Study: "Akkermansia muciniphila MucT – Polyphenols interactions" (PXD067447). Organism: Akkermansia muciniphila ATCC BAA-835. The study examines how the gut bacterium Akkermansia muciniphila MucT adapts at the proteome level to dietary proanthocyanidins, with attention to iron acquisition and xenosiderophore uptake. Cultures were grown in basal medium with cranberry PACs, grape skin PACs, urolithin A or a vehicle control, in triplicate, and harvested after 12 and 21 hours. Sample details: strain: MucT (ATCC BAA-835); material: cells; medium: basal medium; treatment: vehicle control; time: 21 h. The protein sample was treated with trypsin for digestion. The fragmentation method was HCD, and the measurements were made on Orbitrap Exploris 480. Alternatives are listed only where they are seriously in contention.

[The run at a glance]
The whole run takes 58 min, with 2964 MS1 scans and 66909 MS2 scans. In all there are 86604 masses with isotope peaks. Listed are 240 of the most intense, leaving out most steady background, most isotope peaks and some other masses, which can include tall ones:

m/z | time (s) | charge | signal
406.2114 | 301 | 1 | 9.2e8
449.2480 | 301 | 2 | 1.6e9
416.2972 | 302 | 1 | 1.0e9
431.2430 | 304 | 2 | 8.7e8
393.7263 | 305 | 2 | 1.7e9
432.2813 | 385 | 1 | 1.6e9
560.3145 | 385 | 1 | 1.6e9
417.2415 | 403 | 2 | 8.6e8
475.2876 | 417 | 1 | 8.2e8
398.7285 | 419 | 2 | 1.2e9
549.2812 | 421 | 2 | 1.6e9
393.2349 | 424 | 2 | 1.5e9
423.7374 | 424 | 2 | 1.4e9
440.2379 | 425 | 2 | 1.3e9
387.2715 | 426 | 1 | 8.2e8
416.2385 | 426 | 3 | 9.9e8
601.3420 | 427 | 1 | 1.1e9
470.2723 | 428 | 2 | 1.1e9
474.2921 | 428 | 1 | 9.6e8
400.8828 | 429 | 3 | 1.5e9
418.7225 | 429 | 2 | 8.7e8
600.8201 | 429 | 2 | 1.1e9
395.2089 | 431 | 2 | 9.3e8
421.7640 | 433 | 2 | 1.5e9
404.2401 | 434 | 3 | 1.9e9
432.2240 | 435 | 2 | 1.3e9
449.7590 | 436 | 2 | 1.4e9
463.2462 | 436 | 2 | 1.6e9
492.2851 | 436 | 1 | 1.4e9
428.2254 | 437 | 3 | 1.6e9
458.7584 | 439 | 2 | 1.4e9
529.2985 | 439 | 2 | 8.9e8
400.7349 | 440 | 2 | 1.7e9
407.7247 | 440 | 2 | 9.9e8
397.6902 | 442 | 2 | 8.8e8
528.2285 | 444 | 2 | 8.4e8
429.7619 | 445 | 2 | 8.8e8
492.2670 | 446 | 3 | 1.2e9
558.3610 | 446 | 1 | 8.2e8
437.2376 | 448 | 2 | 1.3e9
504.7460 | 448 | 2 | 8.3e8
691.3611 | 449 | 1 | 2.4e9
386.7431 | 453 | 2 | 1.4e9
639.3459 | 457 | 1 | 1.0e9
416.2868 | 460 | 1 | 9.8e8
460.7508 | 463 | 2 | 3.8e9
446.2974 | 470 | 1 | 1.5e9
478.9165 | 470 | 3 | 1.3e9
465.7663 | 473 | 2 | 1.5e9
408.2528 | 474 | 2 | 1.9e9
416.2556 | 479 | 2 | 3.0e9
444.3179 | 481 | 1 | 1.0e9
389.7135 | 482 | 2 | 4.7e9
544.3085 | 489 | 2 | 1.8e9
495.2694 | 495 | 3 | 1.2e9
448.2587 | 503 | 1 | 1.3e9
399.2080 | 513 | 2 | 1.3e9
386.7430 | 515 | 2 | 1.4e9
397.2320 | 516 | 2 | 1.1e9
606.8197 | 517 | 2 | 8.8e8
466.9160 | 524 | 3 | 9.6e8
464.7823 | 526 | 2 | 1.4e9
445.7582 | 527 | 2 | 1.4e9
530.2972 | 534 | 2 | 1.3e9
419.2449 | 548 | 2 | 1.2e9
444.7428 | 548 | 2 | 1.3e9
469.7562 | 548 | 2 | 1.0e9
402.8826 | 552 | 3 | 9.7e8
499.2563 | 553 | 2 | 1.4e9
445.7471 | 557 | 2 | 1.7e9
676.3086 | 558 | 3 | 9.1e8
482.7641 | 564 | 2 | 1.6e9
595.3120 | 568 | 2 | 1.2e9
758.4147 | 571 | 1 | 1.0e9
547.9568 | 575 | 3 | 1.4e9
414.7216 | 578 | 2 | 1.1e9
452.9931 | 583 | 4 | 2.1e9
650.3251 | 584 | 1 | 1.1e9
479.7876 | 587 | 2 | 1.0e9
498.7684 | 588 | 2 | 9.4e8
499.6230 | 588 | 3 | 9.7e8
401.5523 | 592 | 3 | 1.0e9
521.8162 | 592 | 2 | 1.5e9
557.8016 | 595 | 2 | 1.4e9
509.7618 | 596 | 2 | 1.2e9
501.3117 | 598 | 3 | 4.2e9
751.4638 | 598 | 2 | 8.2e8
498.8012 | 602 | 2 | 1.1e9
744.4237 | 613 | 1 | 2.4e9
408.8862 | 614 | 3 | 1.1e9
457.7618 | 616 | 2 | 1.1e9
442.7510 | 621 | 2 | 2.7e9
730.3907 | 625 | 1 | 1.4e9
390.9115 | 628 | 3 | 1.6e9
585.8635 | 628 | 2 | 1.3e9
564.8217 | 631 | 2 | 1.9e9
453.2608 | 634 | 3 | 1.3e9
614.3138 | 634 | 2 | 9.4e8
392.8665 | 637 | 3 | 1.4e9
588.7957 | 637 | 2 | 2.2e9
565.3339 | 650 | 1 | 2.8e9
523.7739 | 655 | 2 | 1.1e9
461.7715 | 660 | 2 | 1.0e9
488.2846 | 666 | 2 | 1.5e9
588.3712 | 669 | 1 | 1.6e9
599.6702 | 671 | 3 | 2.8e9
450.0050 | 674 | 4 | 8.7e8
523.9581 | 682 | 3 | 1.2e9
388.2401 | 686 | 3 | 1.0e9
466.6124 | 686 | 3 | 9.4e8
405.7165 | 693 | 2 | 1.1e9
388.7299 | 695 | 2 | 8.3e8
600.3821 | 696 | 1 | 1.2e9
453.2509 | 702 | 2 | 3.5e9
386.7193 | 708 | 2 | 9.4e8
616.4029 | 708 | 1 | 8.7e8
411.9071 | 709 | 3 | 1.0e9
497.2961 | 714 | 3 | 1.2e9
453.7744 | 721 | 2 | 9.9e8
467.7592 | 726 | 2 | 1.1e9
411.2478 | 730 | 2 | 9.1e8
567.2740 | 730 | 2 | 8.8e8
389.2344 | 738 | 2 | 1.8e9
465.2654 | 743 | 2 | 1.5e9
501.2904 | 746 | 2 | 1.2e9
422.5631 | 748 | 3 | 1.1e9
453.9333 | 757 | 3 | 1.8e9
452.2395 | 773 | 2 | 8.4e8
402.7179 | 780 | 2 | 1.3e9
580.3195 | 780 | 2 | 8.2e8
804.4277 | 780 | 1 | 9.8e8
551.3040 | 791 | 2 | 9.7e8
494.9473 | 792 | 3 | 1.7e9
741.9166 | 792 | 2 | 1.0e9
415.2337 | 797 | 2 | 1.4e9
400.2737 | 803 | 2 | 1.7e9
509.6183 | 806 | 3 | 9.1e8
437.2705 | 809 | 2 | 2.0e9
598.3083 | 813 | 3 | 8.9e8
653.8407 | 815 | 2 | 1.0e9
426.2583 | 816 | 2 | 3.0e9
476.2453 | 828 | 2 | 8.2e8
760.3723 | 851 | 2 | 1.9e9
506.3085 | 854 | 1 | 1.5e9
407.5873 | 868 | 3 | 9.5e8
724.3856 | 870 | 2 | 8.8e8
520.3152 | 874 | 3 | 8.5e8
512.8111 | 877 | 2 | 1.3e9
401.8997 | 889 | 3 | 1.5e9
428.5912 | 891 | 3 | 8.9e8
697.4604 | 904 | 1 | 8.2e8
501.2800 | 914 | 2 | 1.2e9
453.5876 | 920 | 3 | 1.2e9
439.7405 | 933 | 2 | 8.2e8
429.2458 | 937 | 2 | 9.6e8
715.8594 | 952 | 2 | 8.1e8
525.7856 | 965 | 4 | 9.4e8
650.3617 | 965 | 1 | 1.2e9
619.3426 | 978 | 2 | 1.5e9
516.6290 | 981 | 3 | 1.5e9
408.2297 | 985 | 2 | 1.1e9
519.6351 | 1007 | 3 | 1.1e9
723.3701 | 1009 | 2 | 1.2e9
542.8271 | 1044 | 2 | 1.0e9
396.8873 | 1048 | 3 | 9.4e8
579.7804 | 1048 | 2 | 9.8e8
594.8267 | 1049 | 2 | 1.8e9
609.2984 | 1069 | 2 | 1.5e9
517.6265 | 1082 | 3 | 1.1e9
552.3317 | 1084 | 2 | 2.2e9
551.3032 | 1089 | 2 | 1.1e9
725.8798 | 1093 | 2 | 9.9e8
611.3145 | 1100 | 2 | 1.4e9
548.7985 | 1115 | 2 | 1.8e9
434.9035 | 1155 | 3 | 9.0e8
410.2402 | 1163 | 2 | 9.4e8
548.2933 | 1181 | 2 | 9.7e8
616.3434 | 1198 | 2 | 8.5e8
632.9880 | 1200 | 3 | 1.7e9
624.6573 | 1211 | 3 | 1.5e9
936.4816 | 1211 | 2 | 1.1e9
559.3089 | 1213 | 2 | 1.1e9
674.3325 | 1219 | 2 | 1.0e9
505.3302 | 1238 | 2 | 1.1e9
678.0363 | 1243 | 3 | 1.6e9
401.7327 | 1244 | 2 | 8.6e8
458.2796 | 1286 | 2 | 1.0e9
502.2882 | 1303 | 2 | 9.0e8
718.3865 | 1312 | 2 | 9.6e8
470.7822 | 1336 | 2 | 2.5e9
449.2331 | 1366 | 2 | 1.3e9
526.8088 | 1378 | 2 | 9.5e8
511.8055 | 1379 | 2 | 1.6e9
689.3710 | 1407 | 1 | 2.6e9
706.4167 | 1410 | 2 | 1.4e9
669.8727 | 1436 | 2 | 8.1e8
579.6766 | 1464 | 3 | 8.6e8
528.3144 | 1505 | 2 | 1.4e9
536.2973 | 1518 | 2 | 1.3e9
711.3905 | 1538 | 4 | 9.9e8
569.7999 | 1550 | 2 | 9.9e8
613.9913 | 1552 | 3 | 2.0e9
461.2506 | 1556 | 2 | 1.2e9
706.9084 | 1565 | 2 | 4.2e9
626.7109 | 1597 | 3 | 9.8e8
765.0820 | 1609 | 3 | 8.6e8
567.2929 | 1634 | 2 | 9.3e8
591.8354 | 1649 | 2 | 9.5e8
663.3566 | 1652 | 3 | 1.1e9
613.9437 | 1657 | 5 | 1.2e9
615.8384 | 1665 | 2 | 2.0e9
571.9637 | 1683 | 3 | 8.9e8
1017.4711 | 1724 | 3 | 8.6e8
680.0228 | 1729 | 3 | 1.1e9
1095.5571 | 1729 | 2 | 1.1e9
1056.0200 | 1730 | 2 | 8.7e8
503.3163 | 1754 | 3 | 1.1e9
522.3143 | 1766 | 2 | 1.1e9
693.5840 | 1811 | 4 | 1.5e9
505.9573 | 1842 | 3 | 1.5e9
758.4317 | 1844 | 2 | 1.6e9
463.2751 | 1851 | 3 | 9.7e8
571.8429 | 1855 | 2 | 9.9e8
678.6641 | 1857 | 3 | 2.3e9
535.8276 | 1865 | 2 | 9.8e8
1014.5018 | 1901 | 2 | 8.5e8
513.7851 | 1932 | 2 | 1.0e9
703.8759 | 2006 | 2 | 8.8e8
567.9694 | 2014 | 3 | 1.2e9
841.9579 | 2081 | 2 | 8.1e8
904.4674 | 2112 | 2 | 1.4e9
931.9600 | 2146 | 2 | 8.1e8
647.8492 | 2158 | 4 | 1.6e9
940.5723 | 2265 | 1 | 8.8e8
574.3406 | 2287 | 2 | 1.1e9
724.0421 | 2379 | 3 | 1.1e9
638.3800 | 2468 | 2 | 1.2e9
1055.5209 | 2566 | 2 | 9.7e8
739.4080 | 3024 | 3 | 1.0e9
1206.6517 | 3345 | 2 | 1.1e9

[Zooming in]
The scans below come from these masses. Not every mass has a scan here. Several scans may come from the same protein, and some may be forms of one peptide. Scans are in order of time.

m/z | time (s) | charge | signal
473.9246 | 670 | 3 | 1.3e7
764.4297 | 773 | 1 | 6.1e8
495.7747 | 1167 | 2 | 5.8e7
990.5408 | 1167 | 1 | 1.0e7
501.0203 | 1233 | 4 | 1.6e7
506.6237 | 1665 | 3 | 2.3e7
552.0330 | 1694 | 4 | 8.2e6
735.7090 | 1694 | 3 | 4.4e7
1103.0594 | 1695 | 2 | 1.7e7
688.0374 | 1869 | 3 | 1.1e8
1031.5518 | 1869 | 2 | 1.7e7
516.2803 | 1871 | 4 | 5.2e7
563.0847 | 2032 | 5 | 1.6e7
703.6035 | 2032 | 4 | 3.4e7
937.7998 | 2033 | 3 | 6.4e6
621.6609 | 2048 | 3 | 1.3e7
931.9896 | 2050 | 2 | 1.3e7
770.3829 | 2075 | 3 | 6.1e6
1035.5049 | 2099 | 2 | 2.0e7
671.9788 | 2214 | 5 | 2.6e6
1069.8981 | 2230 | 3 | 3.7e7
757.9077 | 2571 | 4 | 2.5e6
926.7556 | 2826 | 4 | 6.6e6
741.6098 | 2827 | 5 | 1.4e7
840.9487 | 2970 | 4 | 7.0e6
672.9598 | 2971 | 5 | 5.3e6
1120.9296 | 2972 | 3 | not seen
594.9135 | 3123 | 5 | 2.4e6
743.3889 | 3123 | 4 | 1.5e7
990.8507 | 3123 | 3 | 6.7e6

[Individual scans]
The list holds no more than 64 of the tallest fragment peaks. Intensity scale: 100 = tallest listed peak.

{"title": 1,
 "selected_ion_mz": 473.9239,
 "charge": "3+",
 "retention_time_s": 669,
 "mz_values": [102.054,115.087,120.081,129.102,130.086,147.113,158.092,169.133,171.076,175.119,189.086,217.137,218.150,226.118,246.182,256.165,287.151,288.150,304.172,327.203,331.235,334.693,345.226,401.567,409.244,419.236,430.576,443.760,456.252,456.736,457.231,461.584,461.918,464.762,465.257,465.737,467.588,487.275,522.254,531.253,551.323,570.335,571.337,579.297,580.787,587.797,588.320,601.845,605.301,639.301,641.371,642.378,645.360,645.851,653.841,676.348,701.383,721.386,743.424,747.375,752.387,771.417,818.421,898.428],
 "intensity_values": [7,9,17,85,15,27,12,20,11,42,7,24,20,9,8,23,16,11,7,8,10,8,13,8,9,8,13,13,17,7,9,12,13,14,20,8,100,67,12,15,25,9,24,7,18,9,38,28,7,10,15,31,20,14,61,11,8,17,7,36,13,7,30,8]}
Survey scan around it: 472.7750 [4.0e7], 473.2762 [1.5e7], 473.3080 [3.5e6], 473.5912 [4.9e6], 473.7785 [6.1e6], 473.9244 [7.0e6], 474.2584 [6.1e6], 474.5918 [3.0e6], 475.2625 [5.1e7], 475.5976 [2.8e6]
Annotated peaks: y1 +K 147.113; y2 +V 246.182; y3 +Y 409.244; y5(2+) +MK 334.693; y9(2+) 588.320; y10(2+) +M 653.841; b6 752.387; b9(2+) +MKY 587.797; y1-18 129.102; y1-17 130.086; a2 217.137
Suggested sequence: IMVRHDMKYVK (prob. 99%)

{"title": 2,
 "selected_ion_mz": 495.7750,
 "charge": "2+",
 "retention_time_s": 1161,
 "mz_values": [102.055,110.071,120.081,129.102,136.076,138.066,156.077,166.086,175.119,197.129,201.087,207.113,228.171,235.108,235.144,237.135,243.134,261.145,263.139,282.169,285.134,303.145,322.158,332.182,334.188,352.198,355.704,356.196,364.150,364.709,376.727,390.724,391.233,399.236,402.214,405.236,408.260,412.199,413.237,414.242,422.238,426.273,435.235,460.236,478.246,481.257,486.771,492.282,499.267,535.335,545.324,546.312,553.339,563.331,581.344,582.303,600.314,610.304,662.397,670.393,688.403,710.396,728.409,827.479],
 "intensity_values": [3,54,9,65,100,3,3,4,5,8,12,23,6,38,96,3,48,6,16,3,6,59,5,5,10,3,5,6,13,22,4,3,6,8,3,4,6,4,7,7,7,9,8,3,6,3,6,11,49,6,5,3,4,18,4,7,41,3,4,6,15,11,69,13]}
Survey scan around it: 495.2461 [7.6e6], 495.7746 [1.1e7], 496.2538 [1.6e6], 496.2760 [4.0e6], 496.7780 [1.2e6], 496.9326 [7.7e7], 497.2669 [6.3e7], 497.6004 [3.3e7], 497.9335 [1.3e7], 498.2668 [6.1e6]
Annotated peaks: y1 +F 166.086; y2 +H 303.145; y3 +V 402.214; y4 +P 499.267; y5 +T 600.314; y6 +K 728.409; y6(2+) 364.709; y7 +V 827.479; y7(2+) 414.242; b2 +YV 263.139; b3 +K 391.233; b4 +T 492.282; b6 +PV 688.403; b7(2+) +H 413.237; y2-18 285.134; y4-18 481.257; y5-18 582.303; y6-18 710.396; y6-18(2+) 355.704; y6-17(2+) 356.196; y7-18(2+) 405.236; b6-18 670.393; a2 235.144; precursor-18(2+) 486.771; PV internal 197.129; VK internal 228.171; VH internal 237.135; PVH internal 334.188; VKTP internal 426.273; TPVH internal 435.235; H immonium 110.071; F immonium 120.081; Y immonium 136.076
Suggested sequence: YVKTPVHF (prob. 99%)

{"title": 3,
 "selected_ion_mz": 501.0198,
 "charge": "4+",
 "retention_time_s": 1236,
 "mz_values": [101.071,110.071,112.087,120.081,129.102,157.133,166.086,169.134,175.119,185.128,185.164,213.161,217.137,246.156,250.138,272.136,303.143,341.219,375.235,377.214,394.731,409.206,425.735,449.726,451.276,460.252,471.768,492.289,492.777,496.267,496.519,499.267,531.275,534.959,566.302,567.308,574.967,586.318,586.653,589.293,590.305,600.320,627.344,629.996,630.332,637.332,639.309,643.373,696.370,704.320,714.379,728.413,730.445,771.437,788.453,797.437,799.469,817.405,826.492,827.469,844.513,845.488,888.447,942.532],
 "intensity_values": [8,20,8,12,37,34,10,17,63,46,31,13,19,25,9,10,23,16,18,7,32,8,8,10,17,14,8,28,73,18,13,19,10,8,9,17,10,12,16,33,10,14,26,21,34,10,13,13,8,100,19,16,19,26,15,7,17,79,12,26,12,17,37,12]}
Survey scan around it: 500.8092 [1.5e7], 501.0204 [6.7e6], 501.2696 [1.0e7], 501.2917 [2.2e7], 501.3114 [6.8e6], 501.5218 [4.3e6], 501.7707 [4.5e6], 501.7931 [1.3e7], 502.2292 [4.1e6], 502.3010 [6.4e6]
Relative to scan 2, the neutral mass is about 1010.51 Da heavier. Shared peaks include scan 2's y1, y2, y4, y5, y6 and y7.
Annotated peaks: y1 +F 166.086; y2 +H 303.143; y4 +PV 499.267; y4(2+) 250.138; y5 +T 600.320; y6 +K 728.413; y7 +V 827.469; y14(3+) 586.318; y15(3+) +M 629.996; b10(2+) 637.332; a2 217.137; precursor-18(4+) 496.519; H immonium 110.071; R-17 immonium 112.087; F immonium 120.081; y14(3+)+i 586.653; y15(3+)+i 630.332
Suggested sequence: IMVRHDMKYVKTPVHF (prob. 99%)
Probable second peptide in the scan: RDLIESIR (2+), giving y1 175.119; b2 272.136; y3 375.235; b5 627.344; b6 714.379; y6 730.445

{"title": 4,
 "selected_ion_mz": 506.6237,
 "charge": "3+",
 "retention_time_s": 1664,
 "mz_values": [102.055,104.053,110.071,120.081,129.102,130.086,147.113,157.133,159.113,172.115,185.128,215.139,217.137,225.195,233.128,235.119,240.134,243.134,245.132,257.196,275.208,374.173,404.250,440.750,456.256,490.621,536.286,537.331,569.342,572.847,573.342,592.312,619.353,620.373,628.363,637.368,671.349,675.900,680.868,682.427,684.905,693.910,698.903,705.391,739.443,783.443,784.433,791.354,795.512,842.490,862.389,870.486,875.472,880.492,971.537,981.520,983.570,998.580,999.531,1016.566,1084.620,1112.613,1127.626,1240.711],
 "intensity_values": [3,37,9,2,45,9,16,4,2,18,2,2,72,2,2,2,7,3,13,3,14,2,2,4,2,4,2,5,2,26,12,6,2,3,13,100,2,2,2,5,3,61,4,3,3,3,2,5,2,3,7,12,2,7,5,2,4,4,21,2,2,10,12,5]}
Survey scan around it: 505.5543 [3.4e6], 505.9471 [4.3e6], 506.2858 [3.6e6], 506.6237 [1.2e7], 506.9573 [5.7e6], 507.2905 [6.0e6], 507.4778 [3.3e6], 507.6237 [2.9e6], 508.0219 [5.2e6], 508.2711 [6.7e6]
Annotated peaks: y1 +K 147.113; y2 +K 275.208; y3 +E 404.250; y5 +GM 592.312; y6 +L 705.391; y9(2+) +VRI 537.331; y10(2+) +A 572.847; y11(2+) +E 637.368; y12(2+) +L 693.910; b2 +ML 245.132; b3 +E 374.173; b9 983.570; y1-18 129.102; y1-17 130.086; y2-18 257.196; y11-18(2+) 628.363; y12-18(2+) 684.905; a2 217.137; LE-28 internal 215.139; LE internal 243.134; EAVR internal 456.256; E immonium 102.055; M immonium 104.053
Suggested sequence: MLEAVRILGMEKK (prob. 99%)

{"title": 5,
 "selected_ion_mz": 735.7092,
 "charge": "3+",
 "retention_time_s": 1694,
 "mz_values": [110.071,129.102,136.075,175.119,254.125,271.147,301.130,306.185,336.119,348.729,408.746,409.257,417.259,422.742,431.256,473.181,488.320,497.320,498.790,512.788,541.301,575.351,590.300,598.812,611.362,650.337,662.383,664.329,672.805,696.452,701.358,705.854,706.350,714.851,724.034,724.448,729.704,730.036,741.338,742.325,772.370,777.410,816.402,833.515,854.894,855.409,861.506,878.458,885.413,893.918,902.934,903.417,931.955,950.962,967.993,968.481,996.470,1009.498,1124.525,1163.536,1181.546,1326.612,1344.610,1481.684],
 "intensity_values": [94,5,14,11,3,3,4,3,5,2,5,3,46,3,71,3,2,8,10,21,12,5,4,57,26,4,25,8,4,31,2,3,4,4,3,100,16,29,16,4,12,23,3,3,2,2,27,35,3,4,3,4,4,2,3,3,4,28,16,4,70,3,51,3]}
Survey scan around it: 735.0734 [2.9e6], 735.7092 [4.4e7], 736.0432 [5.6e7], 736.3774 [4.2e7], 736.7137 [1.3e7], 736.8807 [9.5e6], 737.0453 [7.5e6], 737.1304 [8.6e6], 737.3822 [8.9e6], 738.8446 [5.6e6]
Annotated peaks: y1 +R 175.119; y4 +SLI 488.320; y5 +S 575.351; y6 +S 662.383; y7 +D 777.410; y8 +T 878.458; y9 +M 1009.498; y10 +D 1124.525; y11 +G 1181.546; y12 +Y 1344.610; y12(2+) 672.805; y13(2+) +H 741.338; y15(2+) +NL 854.894; y17(2+) +LI 967.993; b4 497.320; b5 +N 611.362; b5(2+) 306.185; b6 +L 724.448; b7 +H 861.506; b7(2+) 431.256; b8(2+) +Y 512.788; b9(2+) +G 541.301; b10(2+) +D 598.812; b11(2+) +M 664.329; b12(2+) +T 714.851; b13(2+) +D 772.370; y11-18 1163.536; b2-17 254.125; b7-17(2+) 422.742; b10-17(2+) 590.300; b12-18(2+) 705.854; b12-17(2+) 706.350; b16-18(2+) 893.918; a6 696.452; a7 833.515; precursor-18(3+) 729.704; precursor-17(3+) 730.036; HY internal 301.130; YGD internal 336.119; HYGD internal 473.181; H immonium 110.071; Y immonium 136.075
Suggested sequence: NRLINLHYGDMTDSSSLIR (prob. 99%)

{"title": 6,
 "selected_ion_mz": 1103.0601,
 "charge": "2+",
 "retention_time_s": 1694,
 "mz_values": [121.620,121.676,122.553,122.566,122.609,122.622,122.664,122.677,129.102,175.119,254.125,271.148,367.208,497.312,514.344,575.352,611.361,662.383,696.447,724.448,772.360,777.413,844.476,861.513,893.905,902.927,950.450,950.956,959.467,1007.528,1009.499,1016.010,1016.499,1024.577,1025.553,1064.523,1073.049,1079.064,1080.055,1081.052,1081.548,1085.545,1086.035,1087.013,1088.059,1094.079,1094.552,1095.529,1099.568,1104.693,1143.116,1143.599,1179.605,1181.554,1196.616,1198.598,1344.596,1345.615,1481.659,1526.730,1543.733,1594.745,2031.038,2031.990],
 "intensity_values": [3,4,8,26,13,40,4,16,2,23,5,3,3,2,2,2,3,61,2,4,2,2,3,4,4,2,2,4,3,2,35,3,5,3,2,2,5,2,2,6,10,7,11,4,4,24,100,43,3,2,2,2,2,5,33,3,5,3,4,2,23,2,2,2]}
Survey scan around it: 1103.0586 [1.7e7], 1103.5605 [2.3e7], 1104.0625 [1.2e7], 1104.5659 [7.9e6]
Same neutral mass as scan 5, at another charge and at about the same time. Recurring here: that scan's b13(2+), y1, y5, y6, y7, y9, y11 and y12.
Annotated peaks: y1 +R 175.119; y5 575.352; y6 +S 662.383; y7 +D 777.413; y9 +MT 1009.499; y11 +GD 1181.554; y12 +Y 1344.596; y13 +H 1481.659; y14 +L 1594.745; b2 +NR 271.148; b4 +LI 497.312; b5 +N 611.361; b6 +L 724.448; b7 +H 861.513; b8 +Y 1024.577; b10 +GD 1196.616; b13 +MTD 1543.733; b13(2+) 772.360; b16(2+) +SSS 902.927; b17(2+) +L 959.467; b18(2+) +I 1016.010; b2-17 254.125; b3-17 367.208; b7-17 844.476; b8-17 1007.528; b10-17 1179.605; b13-17 1526.730; b16-18(2+) 893.905; b17-18(2+) 950.450; b17-17(2+) 950.956; a6 696.447; precursor-17(2+) 1094.552
Suggested sequence: NRLINLHYGDMTDSSSLIR (prob. 99%)

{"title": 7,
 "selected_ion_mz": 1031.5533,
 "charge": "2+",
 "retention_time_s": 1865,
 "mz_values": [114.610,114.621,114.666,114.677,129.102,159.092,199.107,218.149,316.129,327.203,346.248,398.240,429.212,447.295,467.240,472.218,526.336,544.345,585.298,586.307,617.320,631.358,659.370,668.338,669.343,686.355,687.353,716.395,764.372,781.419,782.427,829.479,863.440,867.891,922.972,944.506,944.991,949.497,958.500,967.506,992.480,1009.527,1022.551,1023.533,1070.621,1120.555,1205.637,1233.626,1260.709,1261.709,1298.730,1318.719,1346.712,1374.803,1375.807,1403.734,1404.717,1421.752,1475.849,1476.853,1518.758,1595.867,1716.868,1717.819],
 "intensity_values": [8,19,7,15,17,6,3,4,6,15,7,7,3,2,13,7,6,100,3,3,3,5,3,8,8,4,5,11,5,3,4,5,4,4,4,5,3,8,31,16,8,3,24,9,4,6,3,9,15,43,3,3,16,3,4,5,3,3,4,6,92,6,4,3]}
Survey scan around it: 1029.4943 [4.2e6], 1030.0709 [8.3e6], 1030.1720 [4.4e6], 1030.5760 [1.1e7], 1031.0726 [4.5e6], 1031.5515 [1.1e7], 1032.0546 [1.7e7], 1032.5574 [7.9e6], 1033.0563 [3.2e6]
Annotated peaks: y2 +AK 218.149; y3 +K 346.248; y4 +T 447.295; y5 +P 544.345; y6 +D 659.370; y7 +G 716.395; y8 +L 829.479; y10 +QL 1070.621; y12 +VE 1298.730; y15 +PAE 1595.867; b3 +YFR 467.240; b6 +PAE 764.372; b7 +V 863.440; b8 +E 992.480; b9 +Q 1120.555; b10 +L 1233.626; b10(2+) 617.320; b11 +L 1346.712; b12 +G 1403.734; b13 +D 1518.758; b15 +PT 1716.868; b16(2+) +K 922.972; b17(2+) +A 958.500; y1-18 129.102; y5-18 526.336; b17-18(2+) 949.497; a10 1205.637; a11 1318.719; precursor-18(2+) 1022.551; PT internal 199.107; PTK internal 327.203; PTKA internal 398.240
Suggested sequence: YFRPAEVEQLLGDPTKAK (prob. 99%)

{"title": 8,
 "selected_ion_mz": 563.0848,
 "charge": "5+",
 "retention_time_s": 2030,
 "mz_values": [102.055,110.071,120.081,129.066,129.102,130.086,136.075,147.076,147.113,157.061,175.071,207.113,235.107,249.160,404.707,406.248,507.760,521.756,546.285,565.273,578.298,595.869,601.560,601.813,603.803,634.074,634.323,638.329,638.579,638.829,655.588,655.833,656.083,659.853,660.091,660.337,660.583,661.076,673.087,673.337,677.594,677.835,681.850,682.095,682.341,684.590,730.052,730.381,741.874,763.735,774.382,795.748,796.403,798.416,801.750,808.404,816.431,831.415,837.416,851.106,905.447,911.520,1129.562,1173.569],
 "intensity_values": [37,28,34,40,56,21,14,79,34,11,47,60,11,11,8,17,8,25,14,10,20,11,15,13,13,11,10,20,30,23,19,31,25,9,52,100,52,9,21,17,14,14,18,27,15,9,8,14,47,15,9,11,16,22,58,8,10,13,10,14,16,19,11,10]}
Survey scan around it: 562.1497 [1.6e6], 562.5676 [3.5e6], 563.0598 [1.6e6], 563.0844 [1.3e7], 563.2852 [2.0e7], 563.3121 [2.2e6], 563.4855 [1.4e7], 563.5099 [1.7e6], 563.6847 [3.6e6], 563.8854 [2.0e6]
Annotated peaks: y1 +K 147.113; y3 +MK 406.248; y8(2+) 546.285; y9(2+) +D 603.803; y10(2+) +L 660.337; y11(2+) +Y 741.874; y12(2+) +L 798.416; y13(3+) +H 578.298; y17(3+) 730.052; y18(3+) +T 763.735; y19(3+) +N 801.750; b2 +SS 175.071; y1-18 129.102; y1-17 130.086; b2-18 157.061; a2 147.076; E immonium 102.055; H immonium 110.071; F immonium 120.081; Y immonium 136.075; y17(3+)+i 730.381
Suggested sequence: SSSFNTGRIEHLYLDEWVRDMKK (prob. 99%)

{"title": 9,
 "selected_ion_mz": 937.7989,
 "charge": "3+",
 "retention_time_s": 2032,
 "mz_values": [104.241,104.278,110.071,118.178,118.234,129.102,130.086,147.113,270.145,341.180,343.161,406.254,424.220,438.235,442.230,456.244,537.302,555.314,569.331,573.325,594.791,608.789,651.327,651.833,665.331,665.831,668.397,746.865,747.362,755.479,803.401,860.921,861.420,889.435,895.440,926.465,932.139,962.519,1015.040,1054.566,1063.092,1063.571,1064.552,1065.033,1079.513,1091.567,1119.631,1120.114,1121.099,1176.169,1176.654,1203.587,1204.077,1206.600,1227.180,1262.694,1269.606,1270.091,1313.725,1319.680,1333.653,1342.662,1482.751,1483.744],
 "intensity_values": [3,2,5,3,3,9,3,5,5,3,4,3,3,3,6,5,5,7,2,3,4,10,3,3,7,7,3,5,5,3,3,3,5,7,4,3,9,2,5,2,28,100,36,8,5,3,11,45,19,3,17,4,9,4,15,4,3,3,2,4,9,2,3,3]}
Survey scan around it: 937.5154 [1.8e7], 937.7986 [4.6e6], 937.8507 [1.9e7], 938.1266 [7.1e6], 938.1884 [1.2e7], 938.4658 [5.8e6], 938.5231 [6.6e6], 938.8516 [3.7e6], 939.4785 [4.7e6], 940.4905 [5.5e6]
Annotated peaks: y1 +K 147.113; y3 +MK 406.254; y7 962.519; y8 +E 1091.567; y9 +D 1206.600; y10 +L 1319.680; y11 +Y 1482.751; b10 1079.513; b11(2+) +H 608.789; b12(2+) +L 665.331; b13(2+) +Y 746.865; b14(2+) +L 803.401; b15(2+) +D 860.921; b20(2+) 1203.587; y1-18 129.102; y1-17 130.086; y9-18(2+) 594.791; y10-17(2+) 651.833; precursor-17(3+) 932.139; H immonium 110.071; b12(2+)+i 665.831; b13(2+)+i 747.362; b15(2+)+i 861.420; y11+i 1483.744
Suggested sequence: SSSFNTGRIEHLYLDEWVRDMKK (prob. 90%)

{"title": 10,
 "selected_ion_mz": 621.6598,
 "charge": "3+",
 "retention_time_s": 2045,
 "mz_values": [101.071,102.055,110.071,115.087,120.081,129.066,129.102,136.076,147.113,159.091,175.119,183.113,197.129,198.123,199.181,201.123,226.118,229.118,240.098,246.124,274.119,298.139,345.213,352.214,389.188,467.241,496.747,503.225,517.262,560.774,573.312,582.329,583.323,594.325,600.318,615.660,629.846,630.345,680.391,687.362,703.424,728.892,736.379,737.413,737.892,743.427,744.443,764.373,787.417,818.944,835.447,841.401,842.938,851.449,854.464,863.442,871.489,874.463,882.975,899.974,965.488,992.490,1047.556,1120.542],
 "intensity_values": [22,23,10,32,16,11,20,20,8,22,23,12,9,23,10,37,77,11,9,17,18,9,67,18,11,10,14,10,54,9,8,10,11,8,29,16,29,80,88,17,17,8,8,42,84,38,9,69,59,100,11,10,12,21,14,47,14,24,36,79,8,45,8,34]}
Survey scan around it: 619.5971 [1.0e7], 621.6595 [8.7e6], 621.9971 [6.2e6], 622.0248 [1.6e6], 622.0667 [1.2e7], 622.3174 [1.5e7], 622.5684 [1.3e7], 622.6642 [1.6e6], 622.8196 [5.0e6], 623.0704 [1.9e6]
Compared with scan 7, the neutral mass is about 199.13 Da lighter. Shared peaks include that scan's b3, b6, b7, b8 and b9. Moved by the same mass: scan 7's y3 to 147.113 (y1 here), y5 to 345.213 (y3 here), y7 to 517.262 (y5 here), y8 to 630.345 (y6 here), y10 to 871.489 (y8 here).
Annotated peaks: y1 +K 147.113; y3 +PT 345.213; y5 +GD 517.262; y6 +L 630.345; y7 +L 743.427; y8 +Q 871.489; b3 +YFR 467.241; b6 +PAE 764.373; b7 +V 863.442; b8 +E 992.490; b8(2+) 496.747; b9 +Q 1120.542; b9(2+) 560.774; y1-18 129.102; y8-17 854.464; a6 736.379; a7 835.447; precursor-18(3+) 615.660; PAE internal 298.139; Q immonium 101.071; E immonium 102.055; F immonium 120.081; Y immonium 136.076
Suggested sequence: YFRPAEVEQLLGDPTK (prob. 99%)

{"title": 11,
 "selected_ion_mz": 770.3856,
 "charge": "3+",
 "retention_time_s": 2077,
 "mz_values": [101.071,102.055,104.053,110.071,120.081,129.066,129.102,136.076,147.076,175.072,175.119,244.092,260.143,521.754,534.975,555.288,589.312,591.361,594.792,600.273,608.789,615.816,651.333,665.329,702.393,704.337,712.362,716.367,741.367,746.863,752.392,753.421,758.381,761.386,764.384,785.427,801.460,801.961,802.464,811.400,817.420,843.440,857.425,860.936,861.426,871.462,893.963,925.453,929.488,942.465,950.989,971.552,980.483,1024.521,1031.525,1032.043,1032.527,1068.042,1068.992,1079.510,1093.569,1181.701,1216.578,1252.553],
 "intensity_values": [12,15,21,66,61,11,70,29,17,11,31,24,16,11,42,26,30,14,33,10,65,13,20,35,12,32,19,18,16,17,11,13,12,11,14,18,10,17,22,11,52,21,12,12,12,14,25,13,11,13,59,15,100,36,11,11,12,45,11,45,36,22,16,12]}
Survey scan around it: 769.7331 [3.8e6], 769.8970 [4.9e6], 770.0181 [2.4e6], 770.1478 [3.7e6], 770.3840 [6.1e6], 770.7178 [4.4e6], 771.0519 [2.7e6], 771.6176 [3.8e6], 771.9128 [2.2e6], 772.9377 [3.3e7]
Relative to scan 9, the neutral mass is about 502.24 Da lighter. The peaks in common include scan 9's b10, b11(2+), b12(2+) and b13(2+).
Annotated peaks: y1 +R 175.119; y4 +EWV 589.312; y5 +D 704.337; y6 +L 817.420; y7 +Y 980.483; y8 +L 1093.569; y9(2+) +H 615.816; y13(2+) 843.440; y14(2+) +T 893.963; y15(2+) +N 950.989; y16(2+) +F 1024.521; y17(2+) +S 1068.042; y17(3+) 712.362; y18(3+) +S 741.367; b2 +SS 175.072; b10 1079.510; b11 +H 1216.578; b11(2+) 608.789; b12(2+) +L 665.329; b13(2+) +Y 746.863; y15-17(2+) 942.465; b3-18 244.092; b11-17(2+) 600.273; a2 147.076; precursor-18(3+) 764.384; E immonium 102.055; H immonium 110.071; F immonium 120.081; Y immonium 136.076
Suggested sequence: SSSFNTGRIEHLYLDEWVR (prob. 99%)

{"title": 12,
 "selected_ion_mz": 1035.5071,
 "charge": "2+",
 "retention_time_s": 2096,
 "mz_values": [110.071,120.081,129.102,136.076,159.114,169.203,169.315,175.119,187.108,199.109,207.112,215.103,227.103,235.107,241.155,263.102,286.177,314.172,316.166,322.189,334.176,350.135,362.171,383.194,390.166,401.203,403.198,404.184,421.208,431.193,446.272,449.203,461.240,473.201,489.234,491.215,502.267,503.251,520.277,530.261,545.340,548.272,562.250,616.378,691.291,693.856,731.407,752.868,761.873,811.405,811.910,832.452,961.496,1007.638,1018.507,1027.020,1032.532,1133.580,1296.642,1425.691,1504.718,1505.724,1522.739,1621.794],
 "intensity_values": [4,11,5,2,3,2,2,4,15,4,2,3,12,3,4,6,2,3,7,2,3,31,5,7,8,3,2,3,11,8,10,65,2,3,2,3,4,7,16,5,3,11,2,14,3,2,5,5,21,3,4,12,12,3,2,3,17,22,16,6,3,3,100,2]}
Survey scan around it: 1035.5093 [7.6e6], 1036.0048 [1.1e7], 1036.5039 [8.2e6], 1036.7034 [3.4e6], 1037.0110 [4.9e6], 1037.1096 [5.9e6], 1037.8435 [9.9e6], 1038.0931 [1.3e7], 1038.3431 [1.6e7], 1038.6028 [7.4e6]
Annotated peaks: y1 +R 175.119; y4 +GTL 446.272; y5 +V 545.340; y6 +A 616.378; y7 +D 731.407; y8 +T 832.452; y9 +E 961.496; y10 +A 1032.532; y11 +T 1133.580; y12 +Y 1296.642; y13 +E 1425.691; y14 +P 1522.739; y14(2+) 761.873; y15 +V 1621.794; y15(2+) 811.405; b2 +VS 187.108; b3 +F 334.176; b4 +D 449.203; b5 +V 548.272; y14-18 1504.718; y14-17 1505.724; y14-18(2+) 752.868; b3-18 316.166; b4-18 431.193; b5-18 530.261; a2 159.114; a4 421.208; a5 520.277; PE-28 internal 199.109; SF-28 internal 207.112; DV internal 215.103; PE internal 227.103; SF internal 235.107; FD internal 263.102; SFD internal 350.135; FDV internal 362.171; PEY internal 390.166; VPEY internal 489.234; PEYT internal 491.215; PEYTA internal 562.250; PEYTAE internal 691.291; F immonium 120.081; Y immonium 136.076; y15(2+)+i 811.910
Suggested sequence: VSFDVPEYTAETDAVGTLR (prob. 99%)

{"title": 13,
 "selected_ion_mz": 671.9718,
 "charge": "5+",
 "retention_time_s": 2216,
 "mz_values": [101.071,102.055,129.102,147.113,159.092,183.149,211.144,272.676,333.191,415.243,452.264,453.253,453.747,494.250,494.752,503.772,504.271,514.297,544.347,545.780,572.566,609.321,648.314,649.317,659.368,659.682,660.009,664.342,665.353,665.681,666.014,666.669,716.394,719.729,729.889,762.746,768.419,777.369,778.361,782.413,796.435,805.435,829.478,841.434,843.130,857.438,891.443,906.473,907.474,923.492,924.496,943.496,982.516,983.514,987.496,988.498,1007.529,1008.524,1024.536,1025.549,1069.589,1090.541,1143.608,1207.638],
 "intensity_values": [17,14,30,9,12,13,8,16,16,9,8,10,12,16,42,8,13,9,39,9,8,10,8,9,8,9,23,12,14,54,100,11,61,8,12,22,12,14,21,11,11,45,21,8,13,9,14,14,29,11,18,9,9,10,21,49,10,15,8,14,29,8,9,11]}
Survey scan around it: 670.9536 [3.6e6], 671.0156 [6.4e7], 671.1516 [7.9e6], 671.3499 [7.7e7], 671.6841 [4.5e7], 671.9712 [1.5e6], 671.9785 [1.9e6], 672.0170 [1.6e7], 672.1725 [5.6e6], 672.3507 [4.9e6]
Against scan 7, the neutral mass is about 1293.73 Da heavier. Recurring here: that scan's y5, y6, y7 and y8.
Annotated peaks: y1 +K 147.113; y5 544.347; y5(2+) 272.676; y6 +D 659.368; y7 +G 716.394; y8 +L 829.478; y8(2+) 415.243; b5 514.297; b10 1069.589; b19(3+) 719.729; b20(2+) +E 1143.608; b20(3+) 762.746; b21(2+) +Q 1207.638; b21(3+) 805.435; b22(3+) +L 843.130; y1-18 129.102; Q immonium 101.071; E immonium 102.055
Suggested sequence: KTGNILVEVDPKYFRPAEVEQLLGDPTKAK (prob. 90%)
Probable second peptide in the scan: QALRPDLETPIEWEWK (3+), giving y2 333.191; y4 648.314; b8 923.492; y7 987.496; b9 1024.536

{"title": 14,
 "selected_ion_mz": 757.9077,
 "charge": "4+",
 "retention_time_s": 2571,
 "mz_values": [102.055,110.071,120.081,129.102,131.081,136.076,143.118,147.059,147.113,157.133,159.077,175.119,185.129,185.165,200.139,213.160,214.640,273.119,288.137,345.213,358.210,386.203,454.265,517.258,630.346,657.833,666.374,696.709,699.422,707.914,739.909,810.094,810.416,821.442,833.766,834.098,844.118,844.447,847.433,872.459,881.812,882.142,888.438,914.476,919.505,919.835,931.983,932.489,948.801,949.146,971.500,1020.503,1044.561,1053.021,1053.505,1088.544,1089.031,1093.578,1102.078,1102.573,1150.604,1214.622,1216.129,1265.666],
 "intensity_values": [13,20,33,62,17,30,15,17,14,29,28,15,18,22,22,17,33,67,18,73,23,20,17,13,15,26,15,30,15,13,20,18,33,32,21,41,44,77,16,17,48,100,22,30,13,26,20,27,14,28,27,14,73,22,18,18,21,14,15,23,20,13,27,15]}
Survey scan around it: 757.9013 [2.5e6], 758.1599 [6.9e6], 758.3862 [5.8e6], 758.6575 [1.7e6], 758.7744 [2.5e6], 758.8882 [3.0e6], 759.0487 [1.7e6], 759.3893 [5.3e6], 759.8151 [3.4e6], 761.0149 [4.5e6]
Against scan 10, this peptide measures about 1165.64 Da heavier. The peaks in common include scan 10's y1, y3, y5 and y6.
Annotated peaks: y1 +K 147.113; y3 +PT 345.213; y5 +GD 517.258; y6 +L 630.346; y16(2+) 931.983; y18(2+) +PK 1044.561; y18(3+) 696.709; y19(2+) +D 1102.078; y21(2+) +EV 1216.129; y22(2+) +V 1265.666; y22(3+) 844.118; y23(3+) +L 881.812; y24(3+) +I 919.505; b2 +TG 159.077; b3 +N 273.119; b4 +I 386.203; y1-18 129.102; a2 131.081; a4 358.210; E immonium 102.055; F immonium 120.081; Y immonium 136.076; y22(3+)+i 844.447; y23(3+)+i 882.142; y24(3+)+i 919.835; y16(2+)+i 932.489; y19(2+)+i 1102.573
Suggested sequence: TGNILVEVDPKYFRPAEVEQLLGDPTK (prob. 90%)

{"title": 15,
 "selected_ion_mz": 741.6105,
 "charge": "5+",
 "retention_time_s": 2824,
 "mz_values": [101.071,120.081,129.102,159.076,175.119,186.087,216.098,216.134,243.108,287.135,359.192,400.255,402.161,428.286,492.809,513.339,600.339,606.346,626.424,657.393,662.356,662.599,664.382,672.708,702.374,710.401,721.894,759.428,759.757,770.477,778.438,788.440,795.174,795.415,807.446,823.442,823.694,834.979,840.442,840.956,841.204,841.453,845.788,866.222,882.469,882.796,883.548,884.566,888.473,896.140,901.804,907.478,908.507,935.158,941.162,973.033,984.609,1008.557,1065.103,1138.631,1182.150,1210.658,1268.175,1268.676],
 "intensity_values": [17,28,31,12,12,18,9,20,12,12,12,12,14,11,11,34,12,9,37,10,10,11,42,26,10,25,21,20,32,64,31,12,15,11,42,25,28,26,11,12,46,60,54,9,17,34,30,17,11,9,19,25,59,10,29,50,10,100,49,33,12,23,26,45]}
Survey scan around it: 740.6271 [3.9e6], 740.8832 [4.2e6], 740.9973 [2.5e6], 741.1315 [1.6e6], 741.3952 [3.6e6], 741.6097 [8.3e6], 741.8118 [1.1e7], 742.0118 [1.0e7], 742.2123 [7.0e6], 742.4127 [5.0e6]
Annotated peaks: y1 +R 175.119; y10(2+) 600.339; y11(2+) +K 664.382; y12(2+) +D 721.894; y13(2+) +I 778.438; y14(2+) +L 834.979; y15(2+) +F 908.507; y16(2+) +E 973.033; y17(2+) +A 1008.557; y17(3+) 672.708; y18(2+) +L 1065.103; y18(3+) 710.401; y19(2+) +F 1138.631; y19(3+) 759.428; y20(2+) +S 1182.150; y20(3+) 788.440; y21(2+) +G 1210.658; y21(3+) 807.446; y22(2+) +D 1268.175; y22(3+) 845.788; y23(3+) +Q 888.473; y24(3+) +G 907.478; y25(3+) +T 941.162; b2 +SK 216.134; b4 +IA 400.255; b5 +L 513.339; b6 +I 626.424; b8 +SG 770.477; b10 +IT 984.609; b10(2+) 492.809; TG internal 159.076; GQ internal 186.087; TGQ internal 287.135; SGIT internal 359.192; TGQD internal 402.161; Q immonium 101.071; F immonium 120.081; y19(3+)+i 759.757; y22(2+)+i 1268.676
Suggested sequence: SKIALISGITGQDGSFLAEFLIDKGYEVHGILRR (prob. 99%)

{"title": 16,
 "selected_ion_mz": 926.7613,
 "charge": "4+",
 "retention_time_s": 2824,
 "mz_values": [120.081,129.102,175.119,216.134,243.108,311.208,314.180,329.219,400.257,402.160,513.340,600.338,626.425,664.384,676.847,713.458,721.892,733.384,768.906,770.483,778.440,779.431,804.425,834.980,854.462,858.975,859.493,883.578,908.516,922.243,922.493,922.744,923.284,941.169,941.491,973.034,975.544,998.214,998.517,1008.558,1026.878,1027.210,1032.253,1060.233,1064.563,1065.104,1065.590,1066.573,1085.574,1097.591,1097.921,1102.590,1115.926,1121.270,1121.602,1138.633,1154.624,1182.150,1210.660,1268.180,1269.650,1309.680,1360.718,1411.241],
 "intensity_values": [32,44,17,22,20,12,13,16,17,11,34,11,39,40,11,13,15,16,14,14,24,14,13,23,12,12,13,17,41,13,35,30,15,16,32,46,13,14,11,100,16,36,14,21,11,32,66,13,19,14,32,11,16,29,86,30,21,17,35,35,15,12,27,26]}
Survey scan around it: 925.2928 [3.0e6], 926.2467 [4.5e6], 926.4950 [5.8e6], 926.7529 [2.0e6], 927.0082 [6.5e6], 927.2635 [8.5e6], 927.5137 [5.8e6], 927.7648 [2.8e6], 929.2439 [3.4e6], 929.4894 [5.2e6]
Same neutral mass as scan 15, in a different charge state and at about the same time. Recurring here: scan 15's y16(2+), y17(2+), y18(2+), y19(2+), y20(2+), y21(2+), y22(2+) and y25(3+).
Annotated peaks: y1 +R 175.119; y10(2+) 600.338; y11(2+) +K 664.384; y12(2+) +D 721.892; y13(2+) +I 778.440; y14(2+) +L 834.980; y15(2+) +F 908.516; y16(2+) +E 973.034; y17(2+) +A 1008.558; y18(2+) +L 1065.104; y19(2+) +F 1138.633; y20(2+) +S 1182.150; y21(2+) +G 1210.660; y22(2+) +D 1268.180; y24(2+) +GQ 1360.718; y25(2+) +T 1411.241; y25(3+) 941.169; y28(3+) +SGI 1026.878; y29(3+) +I 1064.563; b2 +SK 216.134; b3 +I 329.219; b4 +A 400.257; b5 +L 513.340; b6 +I 626.425; b7 +S 713.458; b8 +G 770.483; b3-18 311.208; b21-17(2+) 1066.573; precursor-17(4+) 922.493; TGQD internal 402.160; F immonium 120.081; precursor-17(4+)+i 922.744; y28(3+)+i 1027.210
Suggested sequence: SKIALISGITGQDGSFLAEFLIDKGYEVHGILRR (prob. 99%)

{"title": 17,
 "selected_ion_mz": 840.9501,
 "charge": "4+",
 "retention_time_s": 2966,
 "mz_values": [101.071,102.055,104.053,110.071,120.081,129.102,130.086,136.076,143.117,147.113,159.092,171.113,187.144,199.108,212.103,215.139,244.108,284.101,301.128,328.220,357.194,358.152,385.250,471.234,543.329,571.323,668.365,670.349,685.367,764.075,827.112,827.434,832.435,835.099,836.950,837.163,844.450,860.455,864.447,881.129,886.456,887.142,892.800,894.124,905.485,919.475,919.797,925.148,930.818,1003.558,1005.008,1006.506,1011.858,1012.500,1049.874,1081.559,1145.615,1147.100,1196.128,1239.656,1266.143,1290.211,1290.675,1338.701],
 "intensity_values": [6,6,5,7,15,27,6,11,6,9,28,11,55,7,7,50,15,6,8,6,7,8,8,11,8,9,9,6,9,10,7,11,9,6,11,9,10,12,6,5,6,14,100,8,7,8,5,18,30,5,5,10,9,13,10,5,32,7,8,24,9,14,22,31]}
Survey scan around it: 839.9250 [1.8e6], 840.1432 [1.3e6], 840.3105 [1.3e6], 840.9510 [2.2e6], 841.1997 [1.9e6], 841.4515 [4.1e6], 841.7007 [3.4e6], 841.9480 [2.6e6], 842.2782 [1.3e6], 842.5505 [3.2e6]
Annotated peaks: y1 +K 147.113; y18(2+) 1145.615; y18(3+) 764.075; y19(2+) +T 1196.128; y20(2+) +S 1239.656; y21(3+) +T 860.455; y22(2+) +P 1338.701; y22(3+) 892.800; y23(3+) +N 930.818; y25(3+) +GW 1011.858; b2 +TL 215.139; b3 +L 328.220; b4 +G 385.250; b5 +W 571.323; b6 +N 685.367; y1-18 129.102; y1-17 130.086; a2 187.144; a5 543.329; LG-28 internal 143.117; LG internal 171.113; PT internal 199.108; NP internal 212.103; GW internal 244.108; WN internal 301.128; LGW internal 357.194; GWN internal 358.152; LGWN internal 471.234; E immonium 102.055; M immonium 104.053; H immonium 110.071; F immonium 120.081; Y immonium 136.076; W immonium 159.092
Suggested sequence: TLLGWNPTSTPFEELVRIMVRHDMKYVK (prob. 90%)

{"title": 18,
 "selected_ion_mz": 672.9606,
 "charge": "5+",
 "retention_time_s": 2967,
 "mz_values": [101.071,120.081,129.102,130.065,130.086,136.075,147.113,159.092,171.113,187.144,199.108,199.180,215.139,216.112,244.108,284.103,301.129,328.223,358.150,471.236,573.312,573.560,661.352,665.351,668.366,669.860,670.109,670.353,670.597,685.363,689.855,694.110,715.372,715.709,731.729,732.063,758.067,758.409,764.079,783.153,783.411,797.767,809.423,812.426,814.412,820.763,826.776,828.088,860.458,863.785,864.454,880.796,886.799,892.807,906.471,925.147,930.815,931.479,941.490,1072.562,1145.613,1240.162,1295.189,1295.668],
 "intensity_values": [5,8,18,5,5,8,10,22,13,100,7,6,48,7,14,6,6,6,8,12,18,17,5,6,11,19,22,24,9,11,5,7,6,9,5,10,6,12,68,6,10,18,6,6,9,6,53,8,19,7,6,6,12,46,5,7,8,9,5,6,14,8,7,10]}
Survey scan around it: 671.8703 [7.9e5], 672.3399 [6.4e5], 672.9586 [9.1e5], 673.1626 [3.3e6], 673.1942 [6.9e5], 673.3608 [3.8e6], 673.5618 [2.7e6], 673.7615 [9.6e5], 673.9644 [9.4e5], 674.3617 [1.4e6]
The same neutral mass as scan 17, in a different charge state and at about the same time. The peaks in common include that scan's b3, b6, y1, y18(2+), y18(3+), y21(3+), y22(3+) and y23(3+).
Annotated peaks: y1 +K 147.113; y6 783.411; y17(3+) 731.729; y18(2+) +P 1145.613; y18(3+) 764.079; y19(3+) +T 797.767; y20(3+) +S 826.776; y21(3+) +T 860.458; y22(3+) +P 892.807; y23(3+) +N 930.815; b2 +TL 215.139; b3 +L 328.223; b6 +GWN 685.363; y1-18 129.102; y1-17 130.086; a2 187.144; LG internal 171.113; PT internal 199.108; GW-28 internal 216.112; GW internal 244.108; WN internal 301.129; GWN internal 358.150; LGWN internal 471.236; PFEELV internal 715.372; F immonium 120.081; Y immonium 136.075; W immonium 159.092; y17(3+)+i 732.063
Suggested sequence: TLLGWNPTSTPFEELVRIMVRHDMKYVK (prob. 90%)

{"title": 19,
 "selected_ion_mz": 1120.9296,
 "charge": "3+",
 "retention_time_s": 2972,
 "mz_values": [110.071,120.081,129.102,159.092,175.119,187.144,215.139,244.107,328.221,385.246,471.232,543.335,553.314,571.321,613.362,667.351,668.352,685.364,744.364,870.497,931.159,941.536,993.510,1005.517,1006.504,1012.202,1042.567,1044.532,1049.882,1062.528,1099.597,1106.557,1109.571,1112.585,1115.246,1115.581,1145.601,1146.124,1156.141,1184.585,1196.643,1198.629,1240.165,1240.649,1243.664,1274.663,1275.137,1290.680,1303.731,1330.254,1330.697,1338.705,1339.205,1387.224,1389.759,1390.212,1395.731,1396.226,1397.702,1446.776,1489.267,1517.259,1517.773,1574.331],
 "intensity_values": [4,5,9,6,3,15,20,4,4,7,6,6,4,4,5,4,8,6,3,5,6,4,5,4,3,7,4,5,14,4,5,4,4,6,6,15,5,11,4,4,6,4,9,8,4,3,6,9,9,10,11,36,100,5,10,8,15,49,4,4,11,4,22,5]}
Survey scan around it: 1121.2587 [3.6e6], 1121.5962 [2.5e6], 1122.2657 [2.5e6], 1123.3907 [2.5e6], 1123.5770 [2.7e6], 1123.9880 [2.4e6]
The same neutral mass as scan 18, in a different charge state and at about the same time. Shared peaks include scan 18's b2, b3, b6 and y18(2+).
Annotated peaks: y18(2+) 1145.601; y22(2+) 1338.705; y23(2+) +N 1395.731; y25(2+) +GW 1517.259; b2 +TL 215.139; b3 +L 328.221; b4 +G 385.246; b5 +W 571.321; b6 +N 685.364; y1-18 129.102; y23-17(2+) 1387.224; b5-18 553.314; b6-18 667.351; b6-17 668.352; a2 187.144; precursor-17(3+) 1115.246; LGWN internal 471.232; H immonium 110.071; F immonium 120.081; W immonium 159.092; precursor-17(3+)+i 1115.581; y22(2+)+i 1339.205; y23(2+)+i 1396.226
Suggested sequence: TLLGWNPTSTPFEELVRIMVRHDMKYVK (prob. 60%)

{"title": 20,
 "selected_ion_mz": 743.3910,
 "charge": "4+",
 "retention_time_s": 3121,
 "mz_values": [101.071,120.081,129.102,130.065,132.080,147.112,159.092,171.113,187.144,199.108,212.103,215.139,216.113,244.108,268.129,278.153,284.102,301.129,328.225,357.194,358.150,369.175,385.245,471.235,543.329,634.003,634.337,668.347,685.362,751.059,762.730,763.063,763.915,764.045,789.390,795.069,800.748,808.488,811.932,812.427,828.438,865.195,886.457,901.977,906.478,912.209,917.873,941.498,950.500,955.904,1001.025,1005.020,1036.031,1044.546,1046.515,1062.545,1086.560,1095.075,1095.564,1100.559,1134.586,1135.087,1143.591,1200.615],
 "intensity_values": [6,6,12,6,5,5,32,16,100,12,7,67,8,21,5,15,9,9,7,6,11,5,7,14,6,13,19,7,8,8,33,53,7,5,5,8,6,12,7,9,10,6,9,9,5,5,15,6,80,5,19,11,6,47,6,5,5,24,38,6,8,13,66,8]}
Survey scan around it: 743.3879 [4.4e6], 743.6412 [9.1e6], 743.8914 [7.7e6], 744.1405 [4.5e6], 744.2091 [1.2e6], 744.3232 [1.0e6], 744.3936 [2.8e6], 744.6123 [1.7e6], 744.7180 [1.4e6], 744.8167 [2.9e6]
Against scan 18, the neutral mass is about 390.23 Da lighter. Recurring here: scan 18's b2, b3, b6 and y1. Shifted by that mass, divided by the ion's charge: that scan's y18(2+) to 950.500 (y15(2+) here), y18(3+) to 634.003 (y15(3+) here), y22(3+) to 762.730 (y19(3+) here), y23(3+) to 800.748 (y20(3+) here).
Annotated peaks: y1 +K 147.112; y2 +M 278.153; y12(2+) 763.915; y13(2+) +E 828.438; y14(2+) +F 901.977; y15(2+) +P 950.500; y15(3+) 634.003; y16(2+) +T 1001.025; y17(2+) +S 1044.546; y18(2+) +T 1095.075; y19(2+) +P 1143.591; y19(3+) 762.730; y20(2+) +N 1200.615; y20(3+) 800.748; b2 +TL 215.139; b3 +L 328.225; b4 +G 385.245; b6 +WN 685.362; y1-18 129.102; y10-17(2+) 634.337; y15-18(2+) 941.498; y17-17(2+) 1036.031; y18-17(2+) 1086.560; y19-17(2+) 1135.087; b6-17 668.347; b20-17(2+) 1134.586; a2 187.144; LG internal 171.113; PT internal 199.108; NP internal 212.103; GW-28 internal 216.113; GW internal 244.108; WN internal 301.129; LGW internal 357.194; GWN internal 358.150; LGWN internal 471.235; F immonium 120.081; W immonium 159.092; y19(3+)+i 763.063
Suggested sequence: TLLGWNPTSTPFEELVRIMVRHDMK (prob. 99%)

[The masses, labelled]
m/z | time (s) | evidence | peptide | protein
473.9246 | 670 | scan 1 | IMVRHDMKYVK | gmd
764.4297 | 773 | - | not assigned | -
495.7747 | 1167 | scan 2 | YVKTPVHF | gmd
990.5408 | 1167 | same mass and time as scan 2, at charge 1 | YVKTPVHF | gmd
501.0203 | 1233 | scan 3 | IMVRHDMKYVKTPVHF | gmd
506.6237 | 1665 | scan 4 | MLEAVRILGMEKK | gmd
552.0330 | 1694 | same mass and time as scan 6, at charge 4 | NRLINLHYGDMTDSSSLIR | gmd
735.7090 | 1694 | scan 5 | NRLINLHYGDMTDSSSLIR | gmd
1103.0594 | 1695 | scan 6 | NRLINLHYGDMTDSSSLIR | gmd
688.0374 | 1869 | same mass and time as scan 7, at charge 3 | YFRPAEVEQLLGDPTKAK | gmd
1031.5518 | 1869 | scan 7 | YFRPAEVEQLLGDPTKAK | gmd
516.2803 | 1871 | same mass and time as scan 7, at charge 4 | YFRPAEVEQLLGDPTKAK | gmd
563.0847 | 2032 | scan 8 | SSSFNTGRIEHLYLDEWVRDMKK | gmd
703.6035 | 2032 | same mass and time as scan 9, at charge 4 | SSSFNTGRIEHLYLDEWVRDMKK | gmd
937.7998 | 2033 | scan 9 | SSSFNTGRIEHLYLDEWVRDMKK | gmd
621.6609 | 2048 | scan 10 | YFRPAEVEQLLGDPTK | gmd
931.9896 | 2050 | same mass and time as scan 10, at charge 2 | YFRPAEVEQLLGDPTK | gmd
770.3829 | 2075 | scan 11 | SSSFNTGRIEHLYLDEWVR | gmd
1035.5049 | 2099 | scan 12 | VSFDVPEYTAETDAVGTLR | gmd
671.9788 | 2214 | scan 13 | KTGNILVEVDPKYFRPAEVEQLLGDPTKAK | gmd
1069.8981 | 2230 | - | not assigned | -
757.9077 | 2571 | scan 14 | TGNILVEVDPKYFRPAEVEQLLGDPTK | gmd
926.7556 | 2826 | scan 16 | SKIALISGITGQDGSFLAEFLIDKGYEVHGILRR | gmd
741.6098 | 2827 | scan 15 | SKIALISGITGQDGSFLAEFLIDKGYEVHGILRR | gmd
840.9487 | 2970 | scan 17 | TLLGWNPTSTPFEELVRIMVRHDMKYVK | gmd
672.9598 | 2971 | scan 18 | TLLGWNPTSTPFEELVRIMVRHDMKYVK | gmd
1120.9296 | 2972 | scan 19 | TLLGWNPTSTPFEELVRIMVRHDMKYVK (uncertain) | gmd, if the peptide is right
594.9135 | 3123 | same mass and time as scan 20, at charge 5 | TLLGWNPTSTPFEELVRIMVRHDMK | gmd
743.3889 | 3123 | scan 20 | TLLGWNPTSTPFEELVRIMVRHDMK | gmd
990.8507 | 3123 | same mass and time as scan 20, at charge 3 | TLLGWNPTSTPFEELVRIMVRHDMK | gmd

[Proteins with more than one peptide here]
- Scans 1, 2, 3, 4, 5, 6, 7, 8, 9, 10, 11, 12, 13, 14, 15, 16, 17, 18 and 20: 15 peptides of GDP-mannose 4,6-dehydratase (gmd, B2URI9). These scans cover residues 2-77, 98-129 and 293-355 of its 355 residues. Scan 19 may belong here too.